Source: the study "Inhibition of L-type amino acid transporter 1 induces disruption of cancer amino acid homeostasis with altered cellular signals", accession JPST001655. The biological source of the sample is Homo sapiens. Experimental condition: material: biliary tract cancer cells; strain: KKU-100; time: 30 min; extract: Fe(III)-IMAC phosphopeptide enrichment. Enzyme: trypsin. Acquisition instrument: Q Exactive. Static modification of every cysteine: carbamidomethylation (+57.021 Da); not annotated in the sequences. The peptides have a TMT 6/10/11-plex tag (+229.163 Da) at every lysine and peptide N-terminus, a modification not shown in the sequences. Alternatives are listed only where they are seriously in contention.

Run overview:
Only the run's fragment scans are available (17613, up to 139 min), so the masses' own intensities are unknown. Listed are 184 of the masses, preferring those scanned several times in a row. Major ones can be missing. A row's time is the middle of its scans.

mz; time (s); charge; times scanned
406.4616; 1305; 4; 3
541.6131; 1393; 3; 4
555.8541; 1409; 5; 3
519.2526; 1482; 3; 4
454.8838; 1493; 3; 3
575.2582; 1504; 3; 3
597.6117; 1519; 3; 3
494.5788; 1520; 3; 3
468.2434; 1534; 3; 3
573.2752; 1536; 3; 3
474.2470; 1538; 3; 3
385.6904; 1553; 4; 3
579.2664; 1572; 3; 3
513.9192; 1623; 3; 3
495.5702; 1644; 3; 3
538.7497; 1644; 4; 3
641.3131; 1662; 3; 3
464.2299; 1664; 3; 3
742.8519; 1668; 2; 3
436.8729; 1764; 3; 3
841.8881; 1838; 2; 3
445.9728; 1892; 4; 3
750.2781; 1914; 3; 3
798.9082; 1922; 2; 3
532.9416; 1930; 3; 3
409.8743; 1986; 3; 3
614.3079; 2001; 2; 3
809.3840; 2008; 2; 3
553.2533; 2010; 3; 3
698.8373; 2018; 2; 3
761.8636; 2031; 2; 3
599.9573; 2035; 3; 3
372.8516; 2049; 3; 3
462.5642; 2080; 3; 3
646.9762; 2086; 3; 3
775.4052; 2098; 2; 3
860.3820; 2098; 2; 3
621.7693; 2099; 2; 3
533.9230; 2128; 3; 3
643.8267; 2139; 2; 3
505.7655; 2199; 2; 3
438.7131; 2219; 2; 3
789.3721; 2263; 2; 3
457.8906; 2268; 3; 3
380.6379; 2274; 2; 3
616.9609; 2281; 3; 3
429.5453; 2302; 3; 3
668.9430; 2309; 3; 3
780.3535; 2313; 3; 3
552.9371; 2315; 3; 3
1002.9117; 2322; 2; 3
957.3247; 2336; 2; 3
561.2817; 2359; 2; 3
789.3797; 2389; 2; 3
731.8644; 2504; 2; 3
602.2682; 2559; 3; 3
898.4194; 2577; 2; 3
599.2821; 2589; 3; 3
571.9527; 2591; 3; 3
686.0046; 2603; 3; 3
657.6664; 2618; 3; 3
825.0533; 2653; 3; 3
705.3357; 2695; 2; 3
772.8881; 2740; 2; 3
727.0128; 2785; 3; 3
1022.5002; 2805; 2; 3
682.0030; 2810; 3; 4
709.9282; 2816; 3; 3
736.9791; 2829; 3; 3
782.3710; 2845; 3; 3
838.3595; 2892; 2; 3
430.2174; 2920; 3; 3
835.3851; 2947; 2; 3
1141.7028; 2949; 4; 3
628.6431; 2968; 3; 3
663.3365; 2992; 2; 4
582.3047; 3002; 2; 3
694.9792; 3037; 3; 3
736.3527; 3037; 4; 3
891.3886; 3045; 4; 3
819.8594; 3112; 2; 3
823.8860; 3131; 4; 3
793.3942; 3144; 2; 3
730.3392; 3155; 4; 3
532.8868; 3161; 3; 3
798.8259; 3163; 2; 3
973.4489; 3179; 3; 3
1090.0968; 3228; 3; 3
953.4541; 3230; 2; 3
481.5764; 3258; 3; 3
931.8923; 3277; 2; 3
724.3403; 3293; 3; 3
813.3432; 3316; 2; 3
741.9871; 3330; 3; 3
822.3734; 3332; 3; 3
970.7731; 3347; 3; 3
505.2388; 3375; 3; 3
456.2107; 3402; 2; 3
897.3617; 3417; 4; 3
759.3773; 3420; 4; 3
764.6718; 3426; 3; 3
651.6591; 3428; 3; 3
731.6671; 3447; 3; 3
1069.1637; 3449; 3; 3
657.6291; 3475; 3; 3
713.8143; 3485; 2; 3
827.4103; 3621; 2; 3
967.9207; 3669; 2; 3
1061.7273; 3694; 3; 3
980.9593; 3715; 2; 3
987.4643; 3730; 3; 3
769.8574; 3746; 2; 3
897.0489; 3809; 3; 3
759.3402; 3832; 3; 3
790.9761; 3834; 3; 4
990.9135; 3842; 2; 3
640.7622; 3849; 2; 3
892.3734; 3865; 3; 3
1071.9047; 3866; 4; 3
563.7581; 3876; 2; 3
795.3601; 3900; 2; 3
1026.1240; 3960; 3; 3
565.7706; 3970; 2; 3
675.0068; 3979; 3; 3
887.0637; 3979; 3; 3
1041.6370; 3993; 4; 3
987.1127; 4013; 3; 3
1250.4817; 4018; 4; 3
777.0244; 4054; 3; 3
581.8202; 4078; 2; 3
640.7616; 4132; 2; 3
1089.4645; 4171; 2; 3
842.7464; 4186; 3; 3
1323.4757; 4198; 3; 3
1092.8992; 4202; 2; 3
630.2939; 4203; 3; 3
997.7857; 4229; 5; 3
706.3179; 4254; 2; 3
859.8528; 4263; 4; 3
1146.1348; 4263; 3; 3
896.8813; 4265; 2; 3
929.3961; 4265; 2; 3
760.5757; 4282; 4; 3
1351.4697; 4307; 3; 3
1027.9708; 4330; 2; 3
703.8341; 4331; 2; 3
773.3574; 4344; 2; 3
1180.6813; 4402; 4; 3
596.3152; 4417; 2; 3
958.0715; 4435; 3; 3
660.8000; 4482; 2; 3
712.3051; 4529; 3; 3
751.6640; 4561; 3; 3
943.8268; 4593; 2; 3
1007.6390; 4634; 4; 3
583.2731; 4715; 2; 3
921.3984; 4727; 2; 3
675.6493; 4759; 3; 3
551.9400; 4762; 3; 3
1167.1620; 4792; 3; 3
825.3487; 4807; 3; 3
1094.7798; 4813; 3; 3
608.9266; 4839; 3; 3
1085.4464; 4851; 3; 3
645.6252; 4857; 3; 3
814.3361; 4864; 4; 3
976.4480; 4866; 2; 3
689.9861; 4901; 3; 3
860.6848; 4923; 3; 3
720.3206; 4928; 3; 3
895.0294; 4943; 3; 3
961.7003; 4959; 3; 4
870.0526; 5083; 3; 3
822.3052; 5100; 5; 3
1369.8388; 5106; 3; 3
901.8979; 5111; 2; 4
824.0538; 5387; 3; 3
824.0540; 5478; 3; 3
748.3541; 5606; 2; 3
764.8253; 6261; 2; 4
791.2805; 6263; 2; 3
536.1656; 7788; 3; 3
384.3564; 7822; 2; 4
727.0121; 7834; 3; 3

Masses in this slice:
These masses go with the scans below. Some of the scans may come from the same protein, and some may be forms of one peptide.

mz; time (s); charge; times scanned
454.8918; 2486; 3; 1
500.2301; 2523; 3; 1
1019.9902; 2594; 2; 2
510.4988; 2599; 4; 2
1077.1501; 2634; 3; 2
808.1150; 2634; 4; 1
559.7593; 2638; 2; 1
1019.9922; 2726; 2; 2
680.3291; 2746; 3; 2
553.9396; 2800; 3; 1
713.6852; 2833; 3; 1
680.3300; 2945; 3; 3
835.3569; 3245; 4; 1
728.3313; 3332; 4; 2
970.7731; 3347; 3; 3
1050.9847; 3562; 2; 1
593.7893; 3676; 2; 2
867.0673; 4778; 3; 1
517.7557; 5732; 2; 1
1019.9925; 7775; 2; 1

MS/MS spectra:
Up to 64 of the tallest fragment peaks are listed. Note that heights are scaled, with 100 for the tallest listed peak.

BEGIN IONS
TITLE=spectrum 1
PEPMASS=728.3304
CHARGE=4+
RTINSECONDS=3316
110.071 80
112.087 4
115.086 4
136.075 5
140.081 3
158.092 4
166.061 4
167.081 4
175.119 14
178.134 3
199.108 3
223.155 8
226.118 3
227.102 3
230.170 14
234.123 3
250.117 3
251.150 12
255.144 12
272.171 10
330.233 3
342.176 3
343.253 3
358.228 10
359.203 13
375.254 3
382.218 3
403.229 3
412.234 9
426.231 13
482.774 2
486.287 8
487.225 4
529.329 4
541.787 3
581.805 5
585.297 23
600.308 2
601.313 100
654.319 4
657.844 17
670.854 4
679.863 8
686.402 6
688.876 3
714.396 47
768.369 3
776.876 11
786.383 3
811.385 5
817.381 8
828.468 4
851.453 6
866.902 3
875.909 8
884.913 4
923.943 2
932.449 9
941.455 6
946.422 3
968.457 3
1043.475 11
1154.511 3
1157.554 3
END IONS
Assignments:
- 175.119: y_1
- 272.171: y_2
- 359.203: y_3
- 585.297: y_5
- 358.228: b_1
- 486.287: b_2
- 601.313: b_3
- 714.396: b_4
- 851.453: b_5
- 426.231: b_5++
- 482.774: b_6++
- 158.092: y_1-NH3
- 255.144: y_2-NH3
- 342.176: y_3-NH3
- 654.319: y_6-H3PO4
- 817.381: y_7-H3PO4
- 946.422: y_8-H3PO4
- 1043.475: y_9-H3PO4
- 776.876: y_13-H3PO4++
- 581.805: b_8-H3PO4++
- 330.233: a_1
- 686.402: a_4
- 199.108: int(PE-CO)
- 223.155: int(LH-CO)
- 226.118: int(PQ)
- 227.102: int(PE)
- 251.150: int(LH)
- 382.218: int(PQR)
- 110.071: H immonium
- 112.087: R-NH3 immonium
- 136.075: Y immonium
- 230.170: intact tag
Match: QQDLHLES[+79.9663]PQRQPEYS[+79.9663]PESPR
Assignment confidence: very strong, 99%

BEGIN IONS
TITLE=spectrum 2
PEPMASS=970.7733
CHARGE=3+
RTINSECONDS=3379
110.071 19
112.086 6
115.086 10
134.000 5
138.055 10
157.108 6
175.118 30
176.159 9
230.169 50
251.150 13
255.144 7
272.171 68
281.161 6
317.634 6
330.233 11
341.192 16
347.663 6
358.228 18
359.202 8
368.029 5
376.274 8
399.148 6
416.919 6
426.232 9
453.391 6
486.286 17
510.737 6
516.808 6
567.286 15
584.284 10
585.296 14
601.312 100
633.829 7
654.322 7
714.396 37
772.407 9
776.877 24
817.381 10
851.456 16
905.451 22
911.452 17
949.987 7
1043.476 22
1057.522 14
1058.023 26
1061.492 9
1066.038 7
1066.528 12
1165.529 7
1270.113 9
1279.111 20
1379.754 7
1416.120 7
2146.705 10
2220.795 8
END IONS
Same neutral mass as scan 1, in a different charge state. Shared peaks include scan 1's b_3, b_4, b_5, b_5++, y_1, y_2, y_3 and y_5.
Assignments:
- 175.118: y_1
- 272.171: y_2
- 359.202: y_3
- 585.296: y_5
- 358.228: b_1
- 486.286: b_2
- 601.312: b_3
- 714.396: b_4
- 851.456: b_5
- 426.232: b_5++
- 157.108: y_1-H2O
- 255.144: y_2-NH3
- 341.192: y_3-H2O
- 567.286: y_5-H2O
- 654.322: y_6-H3PO4
- 817.381: y_7-H3PO4
- 1043.476: y_9-H3PO4
- 776.877: y_13-H3PO4++
- 584.284: b_3-NH3
- 772.407: b_11-H3PO4++
- 330.233: a_1
- 251.150: int(LH)
- 110.071: H immonium
- 112.086: R-NH3 immonium
- 230.169: intact tag
Match: QQDLHLES[+79.9663]PQRQPEYS[+79.9663]PESPR
Assignment confidence: moderate, 80%
Lower-ranked matches: QQDLHLES[+79.9663]PQRQPEYSPES[+79.9663]PR [very weak, 20%]
Same sequence; the site is what is uncertain.

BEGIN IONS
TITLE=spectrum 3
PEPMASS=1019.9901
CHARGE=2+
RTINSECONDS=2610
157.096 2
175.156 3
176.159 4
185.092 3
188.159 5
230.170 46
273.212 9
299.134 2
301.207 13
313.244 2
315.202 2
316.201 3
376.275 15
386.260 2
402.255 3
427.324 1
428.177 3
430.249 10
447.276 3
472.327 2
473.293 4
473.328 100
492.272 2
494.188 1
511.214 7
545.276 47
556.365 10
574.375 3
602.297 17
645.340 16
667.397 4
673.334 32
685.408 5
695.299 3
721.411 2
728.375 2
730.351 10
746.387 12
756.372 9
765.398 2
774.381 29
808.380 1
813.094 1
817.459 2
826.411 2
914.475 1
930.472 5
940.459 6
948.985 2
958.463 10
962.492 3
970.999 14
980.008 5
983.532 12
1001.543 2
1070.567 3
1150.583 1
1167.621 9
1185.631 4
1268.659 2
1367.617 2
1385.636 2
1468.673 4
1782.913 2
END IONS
Assignments:
- 376.275: y_1
- 473.328: y_2
- 574.375: y_3
- 817.459: y_5
- 301.207: b_1
- 430.249: b_2
- 545.276: b_3
- 602.297: b_4
- 673.334: b_5
- 774.381: b_6
- 958.463: b_8
- 556.365: y_3-H2O
- 685.408: y_4-H2O
- 983.532: y_7-H3PO4
- 492.272: y_7-H3PO4++
- 1070.567: y_8-H3PO4
- 1167.621: y_9-H3PO4
- 1268.659: y_10-H3PO4
- 756.372: b_6-H2O
- 940.459: b_8-H2O
- 1367.617: b_12-H3PO4
- 1468.673: b_13-H3PO4
- 273.212: a_1
- 402.255: a_2
- 645.340: a_5
- 746.387: a_6
- 930.472: a_8
- 970.999: p-H3PO4++
- 157.096: int(PS-CO)
- 185.092: int(PS)
- 230.170: intact tag
Match: AEDGATPSPS[+79.9663]NETPK
Assignment confidence: moderate, 65%
Lower-ranked matches: AEDGAT[+79.9663]PSPSNETPK [very weak, 10%]; AEDGATPS[+79.9663]PSNETPK [very weak, 10%]; AEDGATPSPSNET[+79.9663]PK [very weak, 10%]
Same sequence; the site is what is uncertain.

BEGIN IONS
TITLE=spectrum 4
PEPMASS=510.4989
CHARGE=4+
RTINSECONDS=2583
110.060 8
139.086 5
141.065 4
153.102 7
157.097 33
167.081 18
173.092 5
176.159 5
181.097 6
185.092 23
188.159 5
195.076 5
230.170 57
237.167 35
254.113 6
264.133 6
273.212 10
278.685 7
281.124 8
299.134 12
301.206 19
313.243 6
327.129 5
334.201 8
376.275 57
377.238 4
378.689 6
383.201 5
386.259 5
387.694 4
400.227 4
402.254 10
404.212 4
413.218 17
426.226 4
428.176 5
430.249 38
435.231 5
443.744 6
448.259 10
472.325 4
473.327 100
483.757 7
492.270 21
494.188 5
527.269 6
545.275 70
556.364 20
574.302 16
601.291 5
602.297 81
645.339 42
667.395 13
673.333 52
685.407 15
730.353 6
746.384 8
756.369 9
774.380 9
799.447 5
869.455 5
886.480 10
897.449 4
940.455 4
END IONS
Assignments:
- 376.275: y_1
- 473.327: y_2
- 237.167: y_2++
- 301.206: b_1
- 430.249: b_2
- 545.275: b_3
- 602.297: b_4
- 673.333: b_5
- 774.380: b_6
- 556.364: y_3-H3PO4
- 278.685: y_3-H3PO4++
- 685.407: y_4-H3PO4
- 799.447: y_5-H3PO4
- 400.227: y_5-H3PO4++
- 886.480: y_6-H3PO4
- 443.744: y_6-H3PO4++
- 492.270: y_7-H3PO4++
- 527.269: b_3-H2O
- 756.369: b_6-H2O
- 940.455: b_8-H2O
- 273.212: a_1
- 402.254: a_2
- 574.302: a_4
- 645.339: a_5
- 746.384: a_6
- 157.097: int(PS-CO)
- 167.081: int(PS-H2O)
- 173.092: int(AT)
- 185.092: int(PS)
- 281.124: int(PSN-H2O)
- 299.134: int(PSN)
- 428.176: int(PSNE)
- 230.170: intact tag
Match: AEDGATPSPSNET[+79.9663]PK
Assignment confidence: very strong, 99%

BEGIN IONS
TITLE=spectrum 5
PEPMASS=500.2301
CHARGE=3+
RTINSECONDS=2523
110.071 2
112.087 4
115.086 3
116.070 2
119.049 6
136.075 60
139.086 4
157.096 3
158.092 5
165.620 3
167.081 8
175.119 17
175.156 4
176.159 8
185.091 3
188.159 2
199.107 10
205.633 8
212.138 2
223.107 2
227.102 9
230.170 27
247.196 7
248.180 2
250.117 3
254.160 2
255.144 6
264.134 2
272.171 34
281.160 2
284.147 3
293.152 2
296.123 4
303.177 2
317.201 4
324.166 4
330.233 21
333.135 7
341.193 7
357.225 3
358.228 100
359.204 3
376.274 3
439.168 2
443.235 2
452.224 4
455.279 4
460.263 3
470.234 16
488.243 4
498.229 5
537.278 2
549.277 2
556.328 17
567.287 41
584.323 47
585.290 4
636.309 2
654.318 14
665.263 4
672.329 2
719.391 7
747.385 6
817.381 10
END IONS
Compared with scan 1, this peptide measures about 1411.62 Da lighter. Shared peaks include that scan's b_1, y_1 and y_2.
Assignments:
- 175.119: y_1
- 272.171: y_2
- 439.168: y_3
- 665.263: y_5
- 333.135: y_5++
- 358.228: b_1
- 455.279: b_2
- 584.323: b_3
- 747.385: b_4
- 158.092: y_1-NH3
- 254.160: y_2-H2O
- 255.144: y_2-NH3
- 341.193: y_3-H3PO4
- 470.234: y_4-H3PO4
- 284.147: y_5-H3PO4++
- 654.318: y_6-H3PO4
- 330.233: a_1
- 556.328: a_3
- 719.391: a_4
- 157.096: int(SP-CO)
- 167.081: int(SP-H2O)
- 185.091: int(SP)
- 199.107: int(PE-CO)
- 227.102: int(PE)
- 112.087: R-NH3 immonium
- 136.075: Y immonium
- 230.170: intact tag
Match: QPEYSPES[+79.9663]PR
Assignment confidence: very strong, 99%

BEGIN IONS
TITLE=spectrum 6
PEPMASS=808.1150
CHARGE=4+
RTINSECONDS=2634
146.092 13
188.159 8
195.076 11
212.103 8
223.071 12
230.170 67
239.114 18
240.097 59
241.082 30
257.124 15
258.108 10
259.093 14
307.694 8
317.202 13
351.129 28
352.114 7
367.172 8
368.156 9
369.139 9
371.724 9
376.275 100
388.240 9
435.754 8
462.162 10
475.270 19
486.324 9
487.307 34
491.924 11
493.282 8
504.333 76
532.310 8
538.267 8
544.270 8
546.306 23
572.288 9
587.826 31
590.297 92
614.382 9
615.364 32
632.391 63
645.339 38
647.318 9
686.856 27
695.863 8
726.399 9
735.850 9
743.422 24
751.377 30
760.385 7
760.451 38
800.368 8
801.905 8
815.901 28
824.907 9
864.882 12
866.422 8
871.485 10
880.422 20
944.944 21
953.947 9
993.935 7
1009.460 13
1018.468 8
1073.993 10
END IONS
Assignments:
- 376.275: y_1
- 504.333: y_2
- 632.391: y_3
- 760.451: y_4
- 317.202: b_1
- 388.240: b_2
- 475.270: b_3
- 590.297: b_4
- 647.318: b_5
- 486.324: y_2-H2O
- 487.307: y_2-NH3
- 614.382: y_3-H2O
- 615.364: y_3-NH3
- 743.422: y_4-NH3
- 871.485: y_5-NH3
- 572.288: b_4-H2O
- 587.826: b_8-H3PO4++
- 645.339: b_9-H3PO4++
- 735.850: b_10-H3PO4++
- 800.368: b_11-H3PO4++
- 864.882: b_12-H3PO4++
- 993.935: b_14-H3PO4++
- 240.097: int(EQ-H2O)
- 241.082: int(EE-H2O)
- 257.124: int(QQ)
- 258.108: int(EQ)
- 259.093: int(EE)
- 230.170: intact tag
Match: SASN[+0.9840]GS[+79.9663]KTDT[+79.9663]EEEEEQQQQQK
Assignment confidence: strong, 90%

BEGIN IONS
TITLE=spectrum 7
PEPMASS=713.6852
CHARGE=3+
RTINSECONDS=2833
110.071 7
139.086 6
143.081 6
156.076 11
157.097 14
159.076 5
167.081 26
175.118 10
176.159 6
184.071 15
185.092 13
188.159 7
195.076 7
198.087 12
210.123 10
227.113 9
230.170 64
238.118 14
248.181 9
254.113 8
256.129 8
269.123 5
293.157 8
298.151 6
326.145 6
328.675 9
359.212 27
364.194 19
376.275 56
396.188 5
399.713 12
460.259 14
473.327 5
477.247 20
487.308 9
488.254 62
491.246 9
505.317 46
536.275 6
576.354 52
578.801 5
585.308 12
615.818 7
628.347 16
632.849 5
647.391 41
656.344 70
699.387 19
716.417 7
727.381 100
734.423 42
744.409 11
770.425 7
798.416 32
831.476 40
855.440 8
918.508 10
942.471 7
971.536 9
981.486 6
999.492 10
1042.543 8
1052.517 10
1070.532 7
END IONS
Assignments:
- 376.275: y_1
- 505.317: y_2
- 576.354: y_3
- 647.391: y_4
- 734.423: y_5
- 831.476: y_6
- 359.212: b_1
- 488.254: b_2
- 585.308: b_3
- 656.344: b_4
- 727.381: b_5
- 798.416: b_6
- 855.440: b_7
- 942.471: b_8
- 999.492: b_9
- 1070.532: b_10
- 487.308: y_2-H2O
- 716.417: y_5-H2O
- 971.536: y_8-H3PO4
- 981.486: b_9-H2O
- 1052.517: b_10-H2O
- 460.259: a_2
- 628.347: a_4
- 699.387: a_5
- 770.425: a_6
- 143.081: int(AA)
- 157.097: int(PS-CO)
- 159.076: int(SA)
- 167.081: int(PS-H2O)
- 185.092: int(PS)
- 238.118: int(PSA-H2O)
- 256.129: int(PSA)
- 230.170: intact tag
Match: EEPAAAGSGAAS[+79.9663]PSAAEK
Assignment confidence: very strong, 98%

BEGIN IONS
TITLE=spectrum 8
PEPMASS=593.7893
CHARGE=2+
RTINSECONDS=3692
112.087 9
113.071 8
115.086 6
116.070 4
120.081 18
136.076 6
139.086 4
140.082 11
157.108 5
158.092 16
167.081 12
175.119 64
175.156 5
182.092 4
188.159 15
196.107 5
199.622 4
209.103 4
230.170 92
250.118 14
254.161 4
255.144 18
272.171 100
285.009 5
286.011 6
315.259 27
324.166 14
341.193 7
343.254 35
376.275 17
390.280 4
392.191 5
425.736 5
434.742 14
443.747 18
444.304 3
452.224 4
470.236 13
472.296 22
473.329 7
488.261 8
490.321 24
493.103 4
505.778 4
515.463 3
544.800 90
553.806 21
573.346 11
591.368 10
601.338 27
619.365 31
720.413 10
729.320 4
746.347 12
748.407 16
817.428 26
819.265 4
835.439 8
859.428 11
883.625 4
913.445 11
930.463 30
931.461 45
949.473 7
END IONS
Assignments:
- 175.119: y_1
- 272.171: y_2
- 343.254: b_1
- 472.296: b_2
- 601.338: b_3
- 748.407: b_4
- 157.108: y_1-H2O
- 158.092: y_1-NH3
- 254.161: y_2-H2O
- 255.144: y_2-NH3
- 341.193: y_3-H3PO4
- 488.261: y_4-H3PO4
- 746.347: y_6-H3PO4
- 817.428: b_5-H3PO4
- 315.259: a_1
- 444.304: a_2
- 573.346: a_3
- 720.413: a_4
- 544.800: p-H3PO4++
- 112.087: R-NH3 immonium
- 120.081: F immonium
- 230.170: intact tag
Match: LEEFS[+79.9663]PR
Assignment confidence: very strong, 99%

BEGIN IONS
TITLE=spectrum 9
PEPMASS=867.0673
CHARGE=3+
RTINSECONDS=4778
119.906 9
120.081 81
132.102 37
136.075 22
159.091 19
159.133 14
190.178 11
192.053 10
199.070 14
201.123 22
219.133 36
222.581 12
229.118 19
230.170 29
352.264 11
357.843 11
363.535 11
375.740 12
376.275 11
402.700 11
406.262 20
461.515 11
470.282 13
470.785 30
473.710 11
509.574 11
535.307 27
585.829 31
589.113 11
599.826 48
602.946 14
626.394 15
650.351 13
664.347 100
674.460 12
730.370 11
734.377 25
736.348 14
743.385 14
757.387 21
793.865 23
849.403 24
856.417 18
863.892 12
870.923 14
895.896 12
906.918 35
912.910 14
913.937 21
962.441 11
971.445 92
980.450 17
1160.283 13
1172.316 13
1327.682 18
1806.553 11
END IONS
Assignments:
- 132.102: y_1
- 219.133: y_2
- 674.460: b_2
- 406.262: b_3++
- 470.785: b_4++
- 535.307: b_5++
- 599.826: b_6++
- 1327.682: b_7
- 664.347: b_7++
- 757.387: b_8++
- 201.123: y_2-H2O
- 856.417: b_10-H3PO4++
- 913.937: b_11-H3PO4++
- 971.445: b_12-H3PO4++
- 229.118: int(DL)
- 159.091: W immonium
- 230.170: intact tag
Match: SKHEEEEWT[+79.9663]DDDLVESL
Assignment confidence: very strong, 99%

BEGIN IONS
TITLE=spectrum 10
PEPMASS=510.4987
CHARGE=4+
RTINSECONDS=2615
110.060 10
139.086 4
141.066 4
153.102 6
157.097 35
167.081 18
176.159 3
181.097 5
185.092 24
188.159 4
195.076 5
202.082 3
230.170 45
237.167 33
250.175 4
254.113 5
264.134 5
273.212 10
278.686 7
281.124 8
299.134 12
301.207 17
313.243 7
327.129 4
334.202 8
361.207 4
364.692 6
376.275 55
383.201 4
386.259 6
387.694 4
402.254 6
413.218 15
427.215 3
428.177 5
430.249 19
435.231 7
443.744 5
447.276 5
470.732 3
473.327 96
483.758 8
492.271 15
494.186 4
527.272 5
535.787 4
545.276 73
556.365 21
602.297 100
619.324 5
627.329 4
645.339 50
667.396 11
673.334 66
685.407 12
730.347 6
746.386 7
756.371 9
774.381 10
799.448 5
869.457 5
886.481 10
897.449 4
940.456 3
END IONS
The same precursor as scan 4. Recurring here: scan 4's b_2, b_3, b_4, b_5, b_6, y_1, y_2 and y_2++.
Assignments:
- 376.275: y_1
- 473.327: y_2
- 237.167: y_2++
- 301.207: b_1
- 430.249: b_2
- 545.276: b_3
- 602.297: b_4
- 673.334: b_5
- 774.381: b_6
- 556.365: y_3-H3PO4
- 278.686: y_3-H3PO4++
- 685.407: y_4-H3PO4
- 799.448: y_5-H3PO4
- 886.481: y_6-H3PO4
- 443.744: y_6-H3PO4++
- 492.271: y_7-H3PO4++
- 535.787: y_8-H3PO4++
- 756.371: b_6-H2O
- 940.456: b_8-H2O
- 273.212: a_1
- 402.254: a_2
- 645.339: a_5
- 746.386: a_6
- 157.097: int(PS-CO)
- 167.081: int(PS-H2O)
- 185.092: int(PS)
- 202.082: int(SN)
- 281.124: int(PSN-H2O)
- 299.134: int(PSN)
- 428.177: int(PSNE)
- 230.170: intact tag
Match: AEDGATPSPSNET[+79.9663]PK
Assignment confidence: very strong, 99%

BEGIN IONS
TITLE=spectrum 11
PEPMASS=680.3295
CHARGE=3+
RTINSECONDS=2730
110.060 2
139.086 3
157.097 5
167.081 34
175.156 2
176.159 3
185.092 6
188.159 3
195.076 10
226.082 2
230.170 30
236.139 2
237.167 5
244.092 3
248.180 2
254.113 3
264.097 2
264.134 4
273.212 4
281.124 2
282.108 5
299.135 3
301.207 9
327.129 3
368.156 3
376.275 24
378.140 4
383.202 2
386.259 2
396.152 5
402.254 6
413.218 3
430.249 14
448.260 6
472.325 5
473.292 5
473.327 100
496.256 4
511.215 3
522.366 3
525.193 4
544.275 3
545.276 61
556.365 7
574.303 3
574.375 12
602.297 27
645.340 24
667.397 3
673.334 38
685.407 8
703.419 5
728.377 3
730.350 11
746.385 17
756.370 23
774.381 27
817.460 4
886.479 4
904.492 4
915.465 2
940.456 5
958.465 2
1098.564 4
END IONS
Same neutral mass as scan 4, in a different charge state, but 2 min later. A modification may sit on another residue here, which would move the fragments between the two sites. Shared peaks include that scan's b_2, b_3, b_4, b_5, b_6, y_1, y_2 and y_2++.
Assignments:
- 376.275: y_1
- 473.327: y_2
- 237.167: y_2++
- 574.375: y_3
- 703.419: y_4
- 817.460: y_5
- 904.492: y_6
- 301.207: b_1
- 430.249: b_2
- 545.276: b_3
- 602.297: b_4
- 673.334: b_5
- 774.381: b_6
- 556.365: y_3-H2O
- 685.407: y_4-H2O
- 886.479: y_6-H2O
- 756.370: b_6-H2O
- 940.456: b_8-H3PO4
- 273.212: a_1
- 402.254: a_2
- 574.303: a_4
- 645.340: a_5
- 746.385: a_6
- 157.097: int(PS-CO)
- 167.081: int(PS-H2O)
- 185.092: int(PS)
- 226.082: int(NE-H2O)
- 244.092: int(NE)
- 281.124: int(PSN-H2O)
- 299.135: int(PSN)
- 230.170: intact tag
Match: AEDGATPS[+79.9663]PSNETPK
Assignment confidence: weak, 60%
Lower-ranked matches: AEDGAT[+79.9663]PSPSNETPK [very weak, 30%]; AEDGATPSPS[+79.9663]NETPK [very weak, 10%]
Same sequence; the site is what is uncertain.

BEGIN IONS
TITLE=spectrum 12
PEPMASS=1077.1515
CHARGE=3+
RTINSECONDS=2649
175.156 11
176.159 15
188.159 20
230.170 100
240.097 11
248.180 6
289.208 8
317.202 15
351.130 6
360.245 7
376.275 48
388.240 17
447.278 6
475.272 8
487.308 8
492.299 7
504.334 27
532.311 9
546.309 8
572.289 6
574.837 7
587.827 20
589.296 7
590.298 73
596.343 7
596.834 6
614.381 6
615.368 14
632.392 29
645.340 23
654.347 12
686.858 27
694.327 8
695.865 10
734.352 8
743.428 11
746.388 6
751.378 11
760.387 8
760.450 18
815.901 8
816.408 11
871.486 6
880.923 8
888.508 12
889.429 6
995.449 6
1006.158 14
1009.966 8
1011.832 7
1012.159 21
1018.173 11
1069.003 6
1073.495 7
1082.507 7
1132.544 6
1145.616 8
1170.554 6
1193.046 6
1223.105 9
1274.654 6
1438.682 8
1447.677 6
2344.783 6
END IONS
Same neutral mass as scan 6, in a different charge state and at about the same time. The peaks in common include that scan's b_1, b_2, b_3, b_4, y_1, y_2, y_3 and y_4.
Assignments:
- 376.275: y_1
- 504.334: y_2
- 632.392: y_3
- 760.450: y_4
- 888.508: y_5
- 1145.616: y_7
- 1274.654: y_8
- 317.202: b_1
- 388.240: b_2
- 475.272: b_3
- 590.298: b_4
- 694.327: b_9++
- 487.308: y_2-NH3
- 614.381: y_3-H2O
- 615.368: y_3-NH3
- 743.428: y_4-NH3
- 871.486: y_5-NH3
- 572.289: b_4-H2O
- 587.827: b_8-H3PO4++
- 645.340: b_9-H3PO4++
- 289.208: a_1
- 360.245: a_2
- 447.278: a_3
- 230.170: intact tag
Match: SASN[+0.9840]GS[+79.9663]KTDT[+79.9663]EEEEEQQQQQK
Assignment confidence: strong, 90%

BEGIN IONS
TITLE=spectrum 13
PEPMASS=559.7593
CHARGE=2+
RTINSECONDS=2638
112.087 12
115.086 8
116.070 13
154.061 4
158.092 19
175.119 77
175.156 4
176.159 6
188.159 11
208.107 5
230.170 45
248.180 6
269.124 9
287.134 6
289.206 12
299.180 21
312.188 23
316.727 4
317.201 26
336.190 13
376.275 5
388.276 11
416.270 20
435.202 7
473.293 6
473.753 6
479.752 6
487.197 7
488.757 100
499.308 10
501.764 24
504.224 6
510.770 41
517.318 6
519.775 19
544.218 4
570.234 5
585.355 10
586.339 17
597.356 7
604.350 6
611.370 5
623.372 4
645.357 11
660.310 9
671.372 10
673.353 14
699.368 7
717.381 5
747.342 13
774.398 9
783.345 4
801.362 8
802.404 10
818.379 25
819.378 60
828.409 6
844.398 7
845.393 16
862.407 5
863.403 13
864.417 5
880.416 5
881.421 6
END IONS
Assignments:
- 175.119: y_1
- 435.202: y_3
- 317.201: b_1
- 416.270: b_2
- 517.318: b_3
- 158.092: y_1-NH3
- 287.134: y_2-NH3
- 504.224: y_4-H3PO4
- 499.308: b_3-H2O
- 586.339: b_4-H3PO4
- 717.381: b_5-H3PO4
- 289.206: a_1
- 388.276: a_2
- 510.770: p-H3PO4++
- 112.087: R-NH3 immonium
- 230.170: intact tag
Match: SVTS[+79.9663]MER
Assignment confidence: very strong, 98%

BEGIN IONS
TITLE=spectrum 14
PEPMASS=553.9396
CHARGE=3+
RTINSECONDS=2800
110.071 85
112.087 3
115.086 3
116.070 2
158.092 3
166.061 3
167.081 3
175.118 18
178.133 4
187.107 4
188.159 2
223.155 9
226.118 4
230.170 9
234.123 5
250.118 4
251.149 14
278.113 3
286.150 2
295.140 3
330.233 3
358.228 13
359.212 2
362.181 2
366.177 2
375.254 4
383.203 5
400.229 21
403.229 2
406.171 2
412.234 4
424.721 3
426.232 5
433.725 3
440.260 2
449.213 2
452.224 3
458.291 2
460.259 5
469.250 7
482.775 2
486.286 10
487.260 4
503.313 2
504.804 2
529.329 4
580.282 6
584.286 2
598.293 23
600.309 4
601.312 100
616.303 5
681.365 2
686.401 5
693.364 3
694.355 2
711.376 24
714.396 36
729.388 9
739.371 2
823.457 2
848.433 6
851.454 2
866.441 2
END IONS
Relative to scan 1, this peptide measures about 1250.50 Da lighter. Recurring here: scan 1's b_1, b_2, b_3, b_4, b_5, b_5++, b_6++ and y_1.
Assignments:
- 175.118: y_1
- 400.229: y_3
- 358.228: b_1
- 486.286: b_2
- 601.312: b_3
- 714.396: b_4
- 851.454: b_5
- 426.232: b_5++
- 482.775: b_6++
- 158.092: y_1-NH3
- 286.150: y_2-NH3
- 383.203: y_3-NH3
- 469.250: y_4-H3PO4
- 598.293: y_5-H3PO4
- 711.376: y_6-H3PO4
- 848.433: y_7-H3PO4
- 424.721: y_7-H3PO4++
- 584.286: b_3-NH3
- 694.355: b_10-H3PO4++
- 330.233: a_1
- 458.291: a_2
- 686.401: a_4
- 823.457: a_5
- 223.155: int(LH-CO)
- 226.118: int(PQ)
- 251.149: int(LH)
- 366.177: int(DLH)
- 110.071: H immonium
- 112.087: R-NH3 immonium
- 230.170: intact tag
Match: QQDLHLES[+79.9663]PQR
Assignment confidence: very strong, 99%

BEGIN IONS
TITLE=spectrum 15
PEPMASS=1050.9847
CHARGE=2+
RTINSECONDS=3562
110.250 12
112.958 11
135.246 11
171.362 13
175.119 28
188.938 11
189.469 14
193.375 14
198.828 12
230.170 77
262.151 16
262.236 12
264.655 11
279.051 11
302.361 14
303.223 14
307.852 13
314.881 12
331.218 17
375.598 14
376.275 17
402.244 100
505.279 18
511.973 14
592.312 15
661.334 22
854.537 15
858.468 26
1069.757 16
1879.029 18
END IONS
Assignments:
- 175.119: y_1
- 402.244: y_4
- 858.468: y_8
- 331.218: b_1
- 505.279: b_3
- 592.312: b_4
- 661.334: b_5-H3PO4
- 303.223: a_1
- 230.170: intact tag
Match: TSSSS[+79.9663]PANSDVEIDGIGR
Assignment confidence: moderate, 80%
Lower-ranked matches: TSSSSPANS[+79.9663]DVEIDGIGR [very weak, 10%]
Same sequence; the site is what is uncertain.

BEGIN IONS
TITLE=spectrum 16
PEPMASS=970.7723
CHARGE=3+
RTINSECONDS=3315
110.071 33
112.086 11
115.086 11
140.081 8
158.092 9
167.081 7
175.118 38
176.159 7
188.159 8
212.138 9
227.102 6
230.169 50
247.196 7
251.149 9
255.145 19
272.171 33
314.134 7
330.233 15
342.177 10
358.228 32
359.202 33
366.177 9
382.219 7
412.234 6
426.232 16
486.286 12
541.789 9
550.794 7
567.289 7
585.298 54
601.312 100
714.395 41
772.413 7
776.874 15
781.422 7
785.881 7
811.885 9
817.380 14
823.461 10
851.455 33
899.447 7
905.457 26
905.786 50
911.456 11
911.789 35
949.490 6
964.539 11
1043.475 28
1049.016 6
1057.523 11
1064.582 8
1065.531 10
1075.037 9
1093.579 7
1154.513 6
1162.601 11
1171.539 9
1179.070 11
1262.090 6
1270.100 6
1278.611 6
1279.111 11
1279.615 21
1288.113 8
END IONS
The same neutral mass as scan 1, in a different charge state and at about the same time. Recurring here: scan 1's b_3, b_4, b_5, b_5++, y_1, y_2, y_3 and y_5.
Assignments:
- 175.118: y_1
- 272.171: y_2
- 359.202: y_3
- 585.298: y_5
- 358.228: b_1
- 486.286: b_2
- 601.312: b_3
- 714.395: b_4
- 851.455: b_5
- 426.232: b_5++
- 964.539: b_6
- 1093.579: b_7
- 158.092: y_1-NH3
- 255.145: y_2-NH3
- 342.177: y_3-NH3
- 567.289: y_5-H2O
- 817.380: y_7-H3PO4
- 1043.475: y_9-H3PO4
- 1171.539: y_10-H3PO4
- 776.874: y_13-H3PO4++
- 1162.601: b_8-H3PO4
- 772.413: b_11-H3PO4++
- 949.490: b_14-H3PO4++
- 330.233: a_1
- 823.461: a_5
- 227.102: int(PE)
- 251.149: int(LH)
- 314.134: int(PES)
- 366.177: int(DLH)
- 382.219: int(PQR)
- 110.071: H immonium
- 112.086: R-NH3 immonium
- 230.169: intact tag
Match: QQDLHLES[+79.9663]PQRQPEYS[+79.9663]PESPR
Assignment confidence: very strong, 99%

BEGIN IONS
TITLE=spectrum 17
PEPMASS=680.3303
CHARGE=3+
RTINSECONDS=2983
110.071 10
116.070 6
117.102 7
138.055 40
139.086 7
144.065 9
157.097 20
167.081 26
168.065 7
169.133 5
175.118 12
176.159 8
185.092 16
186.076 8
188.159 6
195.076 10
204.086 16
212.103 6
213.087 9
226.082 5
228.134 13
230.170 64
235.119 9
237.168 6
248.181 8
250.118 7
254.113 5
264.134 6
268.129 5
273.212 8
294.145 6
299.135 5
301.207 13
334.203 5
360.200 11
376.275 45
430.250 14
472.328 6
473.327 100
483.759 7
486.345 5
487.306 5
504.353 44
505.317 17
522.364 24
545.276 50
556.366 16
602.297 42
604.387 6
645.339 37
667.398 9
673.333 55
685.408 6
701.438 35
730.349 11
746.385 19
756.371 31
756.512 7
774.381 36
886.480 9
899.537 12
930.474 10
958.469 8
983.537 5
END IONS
Same neutral mass as scan 4, at another charge, but 7 min later. Shared peaks include scan 4's b_2, b_3, b_4, b_5, b_6, y_1, y_2 and y_2++.
Assignments:
- 376.275: y_1
- 473.327: y_2
- 237.168: y_2++
- 301.207: b_1
- 430.250: b_2
- 545.276: b_3
- 602.297: b_4
- 673.333: b_5
- 774.381: b_6
- 958.469: b_8
- 556.366: y_3-H3PO4
- 685.408: y_4-H3PO4
- 886.480: y_6-H3PO4
- 983.537: y_7-H3PO4
- 756.371: b_6-H2O
- 273.212: a_1
- 645.339: a_5
- 746.385: a_6
- 930.474: a_8
- 157.097: int(PS-CO)
- 167.081: int(PS-H2O)
- 185.092: int(PS)
- 299.135: int(PSN)
- 230.170: intact tag
Match: AEDGATPSPSNET[+79.9663]PK
Assignment confidence: very strong, 98%

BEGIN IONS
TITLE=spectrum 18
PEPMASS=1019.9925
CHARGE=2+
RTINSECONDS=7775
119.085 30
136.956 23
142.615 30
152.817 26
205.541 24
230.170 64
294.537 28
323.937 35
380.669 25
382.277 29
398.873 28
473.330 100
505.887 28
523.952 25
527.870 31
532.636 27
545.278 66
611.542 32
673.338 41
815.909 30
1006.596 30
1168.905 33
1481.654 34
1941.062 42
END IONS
Assignments:
- 473.330: y_2
- 545.278: b_3
- 673.338: b_5
- 230.170: intact tag
Match: AEDGATPSPSNET[+79.9663]PK
Assignment confidence: very weak, 35%
Lower-ranked matches: AEDGAT[+79.9663]PSPSNETPK [very weak, 20%]
Same sequence; the site is what is uncertain.

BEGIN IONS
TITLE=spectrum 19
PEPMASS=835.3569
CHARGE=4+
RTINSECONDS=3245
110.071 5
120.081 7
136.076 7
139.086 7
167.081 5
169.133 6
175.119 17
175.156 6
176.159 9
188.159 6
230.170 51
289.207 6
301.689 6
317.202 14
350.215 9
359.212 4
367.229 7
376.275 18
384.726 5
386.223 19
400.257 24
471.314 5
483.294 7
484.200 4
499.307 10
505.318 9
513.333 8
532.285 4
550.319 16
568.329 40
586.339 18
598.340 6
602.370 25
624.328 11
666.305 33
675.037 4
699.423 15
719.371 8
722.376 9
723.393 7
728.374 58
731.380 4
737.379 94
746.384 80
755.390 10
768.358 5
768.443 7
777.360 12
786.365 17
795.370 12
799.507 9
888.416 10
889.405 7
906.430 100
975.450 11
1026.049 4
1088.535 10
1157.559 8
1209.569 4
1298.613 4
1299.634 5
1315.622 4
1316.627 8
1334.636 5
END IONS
Assignments:
- 376.275: y_1
- 513.333: y_2
- 367.229: b_1
- 624.328: b_3
- 723.393: b_4
- 1209.569: b_8
- 768.358: b_11-NH3++
- 110.071: H immonium
- 120.081: F immonium
- 136.076: Y immonium
- 230.170: intact tag
Match: HQEVQDQDPVFQGSDS[+79.9663]SGYQS[+79.9663]DHK selected as M+2
Assignment confidence: very weak, 10%
Lower-ranked matches: HQEVQDQDPVFQGS[+79.9663]DSSGYQS[+79.9663]DHK selected as M+2 [very weak, 10%]; HQEVQDQDPVFQGSDSSGY[+79.9663]QS[+79.9663]DHK selected as M+2 [very weak, 10%]; HQEVQDQDPVFQGSDSS[+79.9663]GYQS[+79.9663]DHK selected as M+2 [very weak, 5%]
Same sequence; the site is what is uncertain.

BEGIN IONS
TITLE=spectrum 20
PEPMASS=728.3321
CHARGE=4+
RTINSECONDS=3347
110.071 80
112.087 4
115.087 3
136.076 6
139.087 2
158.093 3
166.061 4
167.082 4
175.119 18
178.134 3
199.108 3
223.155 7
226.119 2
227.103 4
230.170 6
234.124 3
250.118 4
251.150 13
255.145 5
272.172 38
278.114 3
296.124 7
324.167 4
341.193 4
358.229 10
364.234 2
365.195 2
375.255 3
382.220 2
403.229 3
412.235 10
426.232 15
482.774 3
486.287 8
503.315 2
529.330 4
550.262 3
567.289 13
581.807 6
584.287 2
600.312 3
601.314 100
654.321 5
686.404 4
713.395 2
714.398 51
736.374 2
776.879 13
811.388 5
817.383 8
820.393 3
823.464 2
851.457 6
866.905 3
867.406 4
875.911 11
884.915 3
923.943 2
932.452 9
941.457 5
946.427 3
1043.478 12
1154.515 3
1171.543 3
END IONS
The same neutral mass as scan 16, in a different charge state. A modification may sit on another residue here, which would move the fragments between the two sites. The peaks in common include that scan's b_1, b_2, b_3, b_4, b_5, b_5++, y_1 and y_2.
Assignments:
- 175.119: y_1
- 272.172: y_2
- 358.229: b_1
- 486.287: b_2
- 601.314: b_3
- 714.398: b_4
- 851.457: b_5
- 426.232: b_5++
- 482.774: b_6++
- 158.093: y_1-NH3
- 255.145: y_2-NH3
- 341.193: y_3-H3PO4
- 567.289: y_5-H3PO4
- 654.321: y_6-H3PO4
- 817.383: y_7-H3PO4
- 946.427: y_8-H3PO4
- 1043.478: y_9-H3PO4
- 1171.543: y_10-H3PO4
- 776.879: y_13-H3PO4++
- 584.287: b_3-NH3
- 581.807: b_8-H3PO4++
- 686.404: a_4
- 823.464: a_5
- 199.108: int(PE-CO)
- 223.155: int(LH-CO)
- 226.119: int(PQ)
- 227.103: int(PE)
- 251.150: int(LH)
- 364.234: int(LHL)
- 382.220: int(PQR)
- 736.374: int(PQRQPE)
- 110.071: H immonium
- 112.087: R-NH3 immonium
- 136.076: Y immonium
- 230.170: intact tag
Match: QQDLHLES[+79.9663]PQRQPEYSPES[+79.9663]PR
Assignment confidence: very strong, 99%

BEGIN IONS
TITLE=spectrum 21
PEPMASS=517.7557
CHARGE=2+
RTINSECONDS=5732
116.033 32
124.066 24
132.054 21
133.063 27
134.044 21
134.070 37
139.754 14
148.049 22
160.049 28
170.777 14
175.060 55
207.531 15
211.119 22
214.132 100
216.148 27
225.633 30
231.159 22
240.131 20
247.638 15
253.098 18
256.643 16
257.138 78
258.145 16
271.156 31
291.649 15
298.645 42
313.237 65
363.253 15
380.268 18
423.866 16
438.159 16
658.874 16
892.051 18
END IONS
Assignments: -
Match: no peptide assigned

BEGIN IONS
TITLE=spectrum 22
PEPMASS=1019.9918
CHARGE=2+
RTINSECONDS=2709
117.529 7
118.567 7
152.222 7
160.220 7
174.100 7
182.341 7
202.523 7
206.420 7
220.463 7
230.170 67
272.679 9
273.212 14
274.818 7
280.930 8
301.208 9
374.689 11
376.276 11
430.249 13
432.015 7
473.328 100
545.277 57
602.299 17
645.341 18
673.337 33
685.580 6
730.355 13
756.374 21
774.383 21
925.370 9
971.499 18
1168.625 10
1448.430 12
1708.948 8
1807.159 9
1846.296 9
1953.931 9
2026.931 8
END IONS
Assignments:
- 376.276: y_1
- 473.328: y_2
- 301.208: b_1
- 430.249: b_2
- 545.277: b_3
- 602.299: b_4
- 673.337: b_5
- 774.383: b_6
- 756.374: b_6-H2O
- 273.212: a_1
- 645.341: a_5
- 230.170: intact tag
Match: AEDGATPSPSNET[+79.9663]PK
Assignment confidence: weak, 40%
Lower-ranked matches: AEDGAT[+79.9663]PSPSNETPK [very weak, 35%]; AEDGATPS[+79.9663]PSNETPK [very weak, 20%]; AEDGATPSPS[+79.9663]NETPK [very weak, 10%]
Same sequence; the site is what is uncertain.

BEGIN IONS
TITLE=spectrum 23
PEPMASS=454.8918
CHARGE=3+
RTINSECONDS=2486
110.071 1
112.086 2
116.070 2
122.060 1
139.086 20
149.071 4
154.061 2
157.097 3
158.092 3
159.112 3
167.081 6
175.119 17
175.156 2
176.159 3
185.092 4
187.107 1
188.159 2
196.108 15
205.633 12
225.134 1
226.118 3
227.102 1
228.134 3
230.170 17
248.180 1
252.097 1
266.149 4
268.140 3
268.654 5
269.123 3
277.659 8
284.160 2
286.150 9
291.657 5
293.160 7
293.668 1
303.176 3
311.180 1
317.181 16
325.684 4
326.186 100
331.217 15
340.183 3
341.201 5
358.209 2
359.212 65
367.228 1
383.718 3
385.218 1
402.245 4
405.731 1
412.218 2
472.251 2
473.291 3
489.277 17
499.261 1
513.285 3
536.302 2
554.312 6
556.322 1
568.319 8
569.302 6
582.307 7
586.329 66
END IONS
Assignments:
- 175.119: y_1
- 303.176: y_2
- 402.245: y_3
- 489.277: y_4
- 586.329: y_5
- 293.668: y_5++
- 359.212: b_1
- 513.285: b_3
- 158.092: y_1-NH3
- 286.150: y_2-NH3
- 385.218: y_3-NH3
- 472.251: y_4-NH3
- 568.319: y_5-H2O
- 569.302: y_5-NH3
- 582.307: b_4-H3PO4
- 331.217: a_1
- 157.097: int(PS-CO)
- 159.112: int(SV-CO)
- 167.081: int(PS-H2O)
- 185.092: int(PS)
- 187.107: int(SV)
- 228.134: int(VQ)
- 266.149: int(PSV-H2O)
- 284.160: int(PSV)
- 412.218: int(PSVQ)
- 112.086: R-NH3 immonium
- 230.170: intact tag
Match: EPGS[+79.9663]PPSVQR
Assignment confidence: very strong, 99%

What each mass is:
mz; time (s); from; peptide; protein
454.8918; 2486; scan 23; EPGS[+79.9663]PPSVQR; CCDC86
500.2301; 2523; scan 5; QPEYSPES[+79.9663]PR; CCDC86
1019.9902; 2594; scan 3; AEDGATPSPS[+79.9663]NETPK (site uncertain); MARCKS
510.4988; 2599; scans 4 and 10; AEDGATPSPSNET[+79.9663]PK; MARCKS
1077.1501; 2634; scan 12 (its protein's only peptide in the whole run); SASN[+0.9840]GS[+79.9663]KTDT[+79.9663]EEEEEQQQQQK; TCF20 (rests on one peptide)
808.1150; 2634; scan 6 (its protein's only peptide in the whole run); SASN[+0.9840]GS[+79.9663]KTDT[+79.9663]EEEEEQQQQQK; TCF20 (rests on one peptide)
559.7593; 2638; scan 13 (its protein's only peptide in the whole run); SVTS[+79.9663]MER; FER (rests on one peptide)
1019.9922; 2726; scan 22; AEDGATPSPSNET[+79.9663]PK (site uncertain); MARCKS
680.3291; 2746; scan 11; AEDGATPS[+79.9663]PSNETPK (site uncertain); MARCKS
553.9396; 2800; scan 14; QQDLHLES[+79.9663]PQR; CCDC86
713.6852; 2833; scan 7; EEPAAAGSGAAS[+79.9663]PSAAEK; MARCKS
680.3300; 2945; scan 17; AEDGATPSPSNET[+79.9663]PK; MARCKS
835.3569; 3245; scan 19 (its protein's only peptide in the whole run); HQEVQDQDPVFQGSDS[+79.9663]SGYQS[+79.9663]DHK selected as M+2 (only a guess); POLR1F, if the peptide is right (rests on one peptide)
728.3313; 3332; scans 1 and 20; QQDLHLES[+79.9663]PQRQPEYS[+79.9663]PESPR; CCDC86
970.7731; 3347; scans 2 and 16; QQDLHLES[+79.9663]PQRQPEYS[+79.9663]PESPR; CCDC86
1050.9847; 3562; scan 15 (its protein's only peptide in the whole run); TSSSS[+79.9663]PANSDVEIDGIGR (site uncertain); ZFC3H1 (rests on one peptide)
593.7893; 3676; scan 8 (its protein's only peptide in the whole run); LEEFS[+79.9663]PR; TCF20 (or a close relative) (rests on one peptide)
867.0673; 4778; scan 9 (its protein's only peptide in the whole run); SKHEEEEWT[+79.9663]DDDLVESL; CCNH (rests on one peptide)
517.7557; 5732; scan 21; unlabelled; -
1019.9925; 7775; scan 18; AEDGATPSPSNET[+79.9663]PK (only a guess); MARCKS, if the peptide is right

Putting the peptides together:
- Scans 1, 2, 5, 14, 16, 20 and 23: 4 peptides of Coiled-coil domain-containing protein 86 (CCDC86, Q9H6F5). These scans cover residues 44-53 and 95-115 of its 360 residues.
- Scans 3, 4, 7, 10, 11, 17 and 22: 2 peptides of Myristoylated alanine-rich C-kinase substrate (MARCKS, P29966). These scans cover residues 70-87 and 138-152 of its 332 residues. Scan 18 may belong here too.
- Scans 6, 8 and 12: 2 peptides of Transcription factor 20 (TCF20, Q9UGU0). These scans cover residues 27-33 and 1755-1775 of its 1960 residues. 1 of the peptides could also come from a close relative.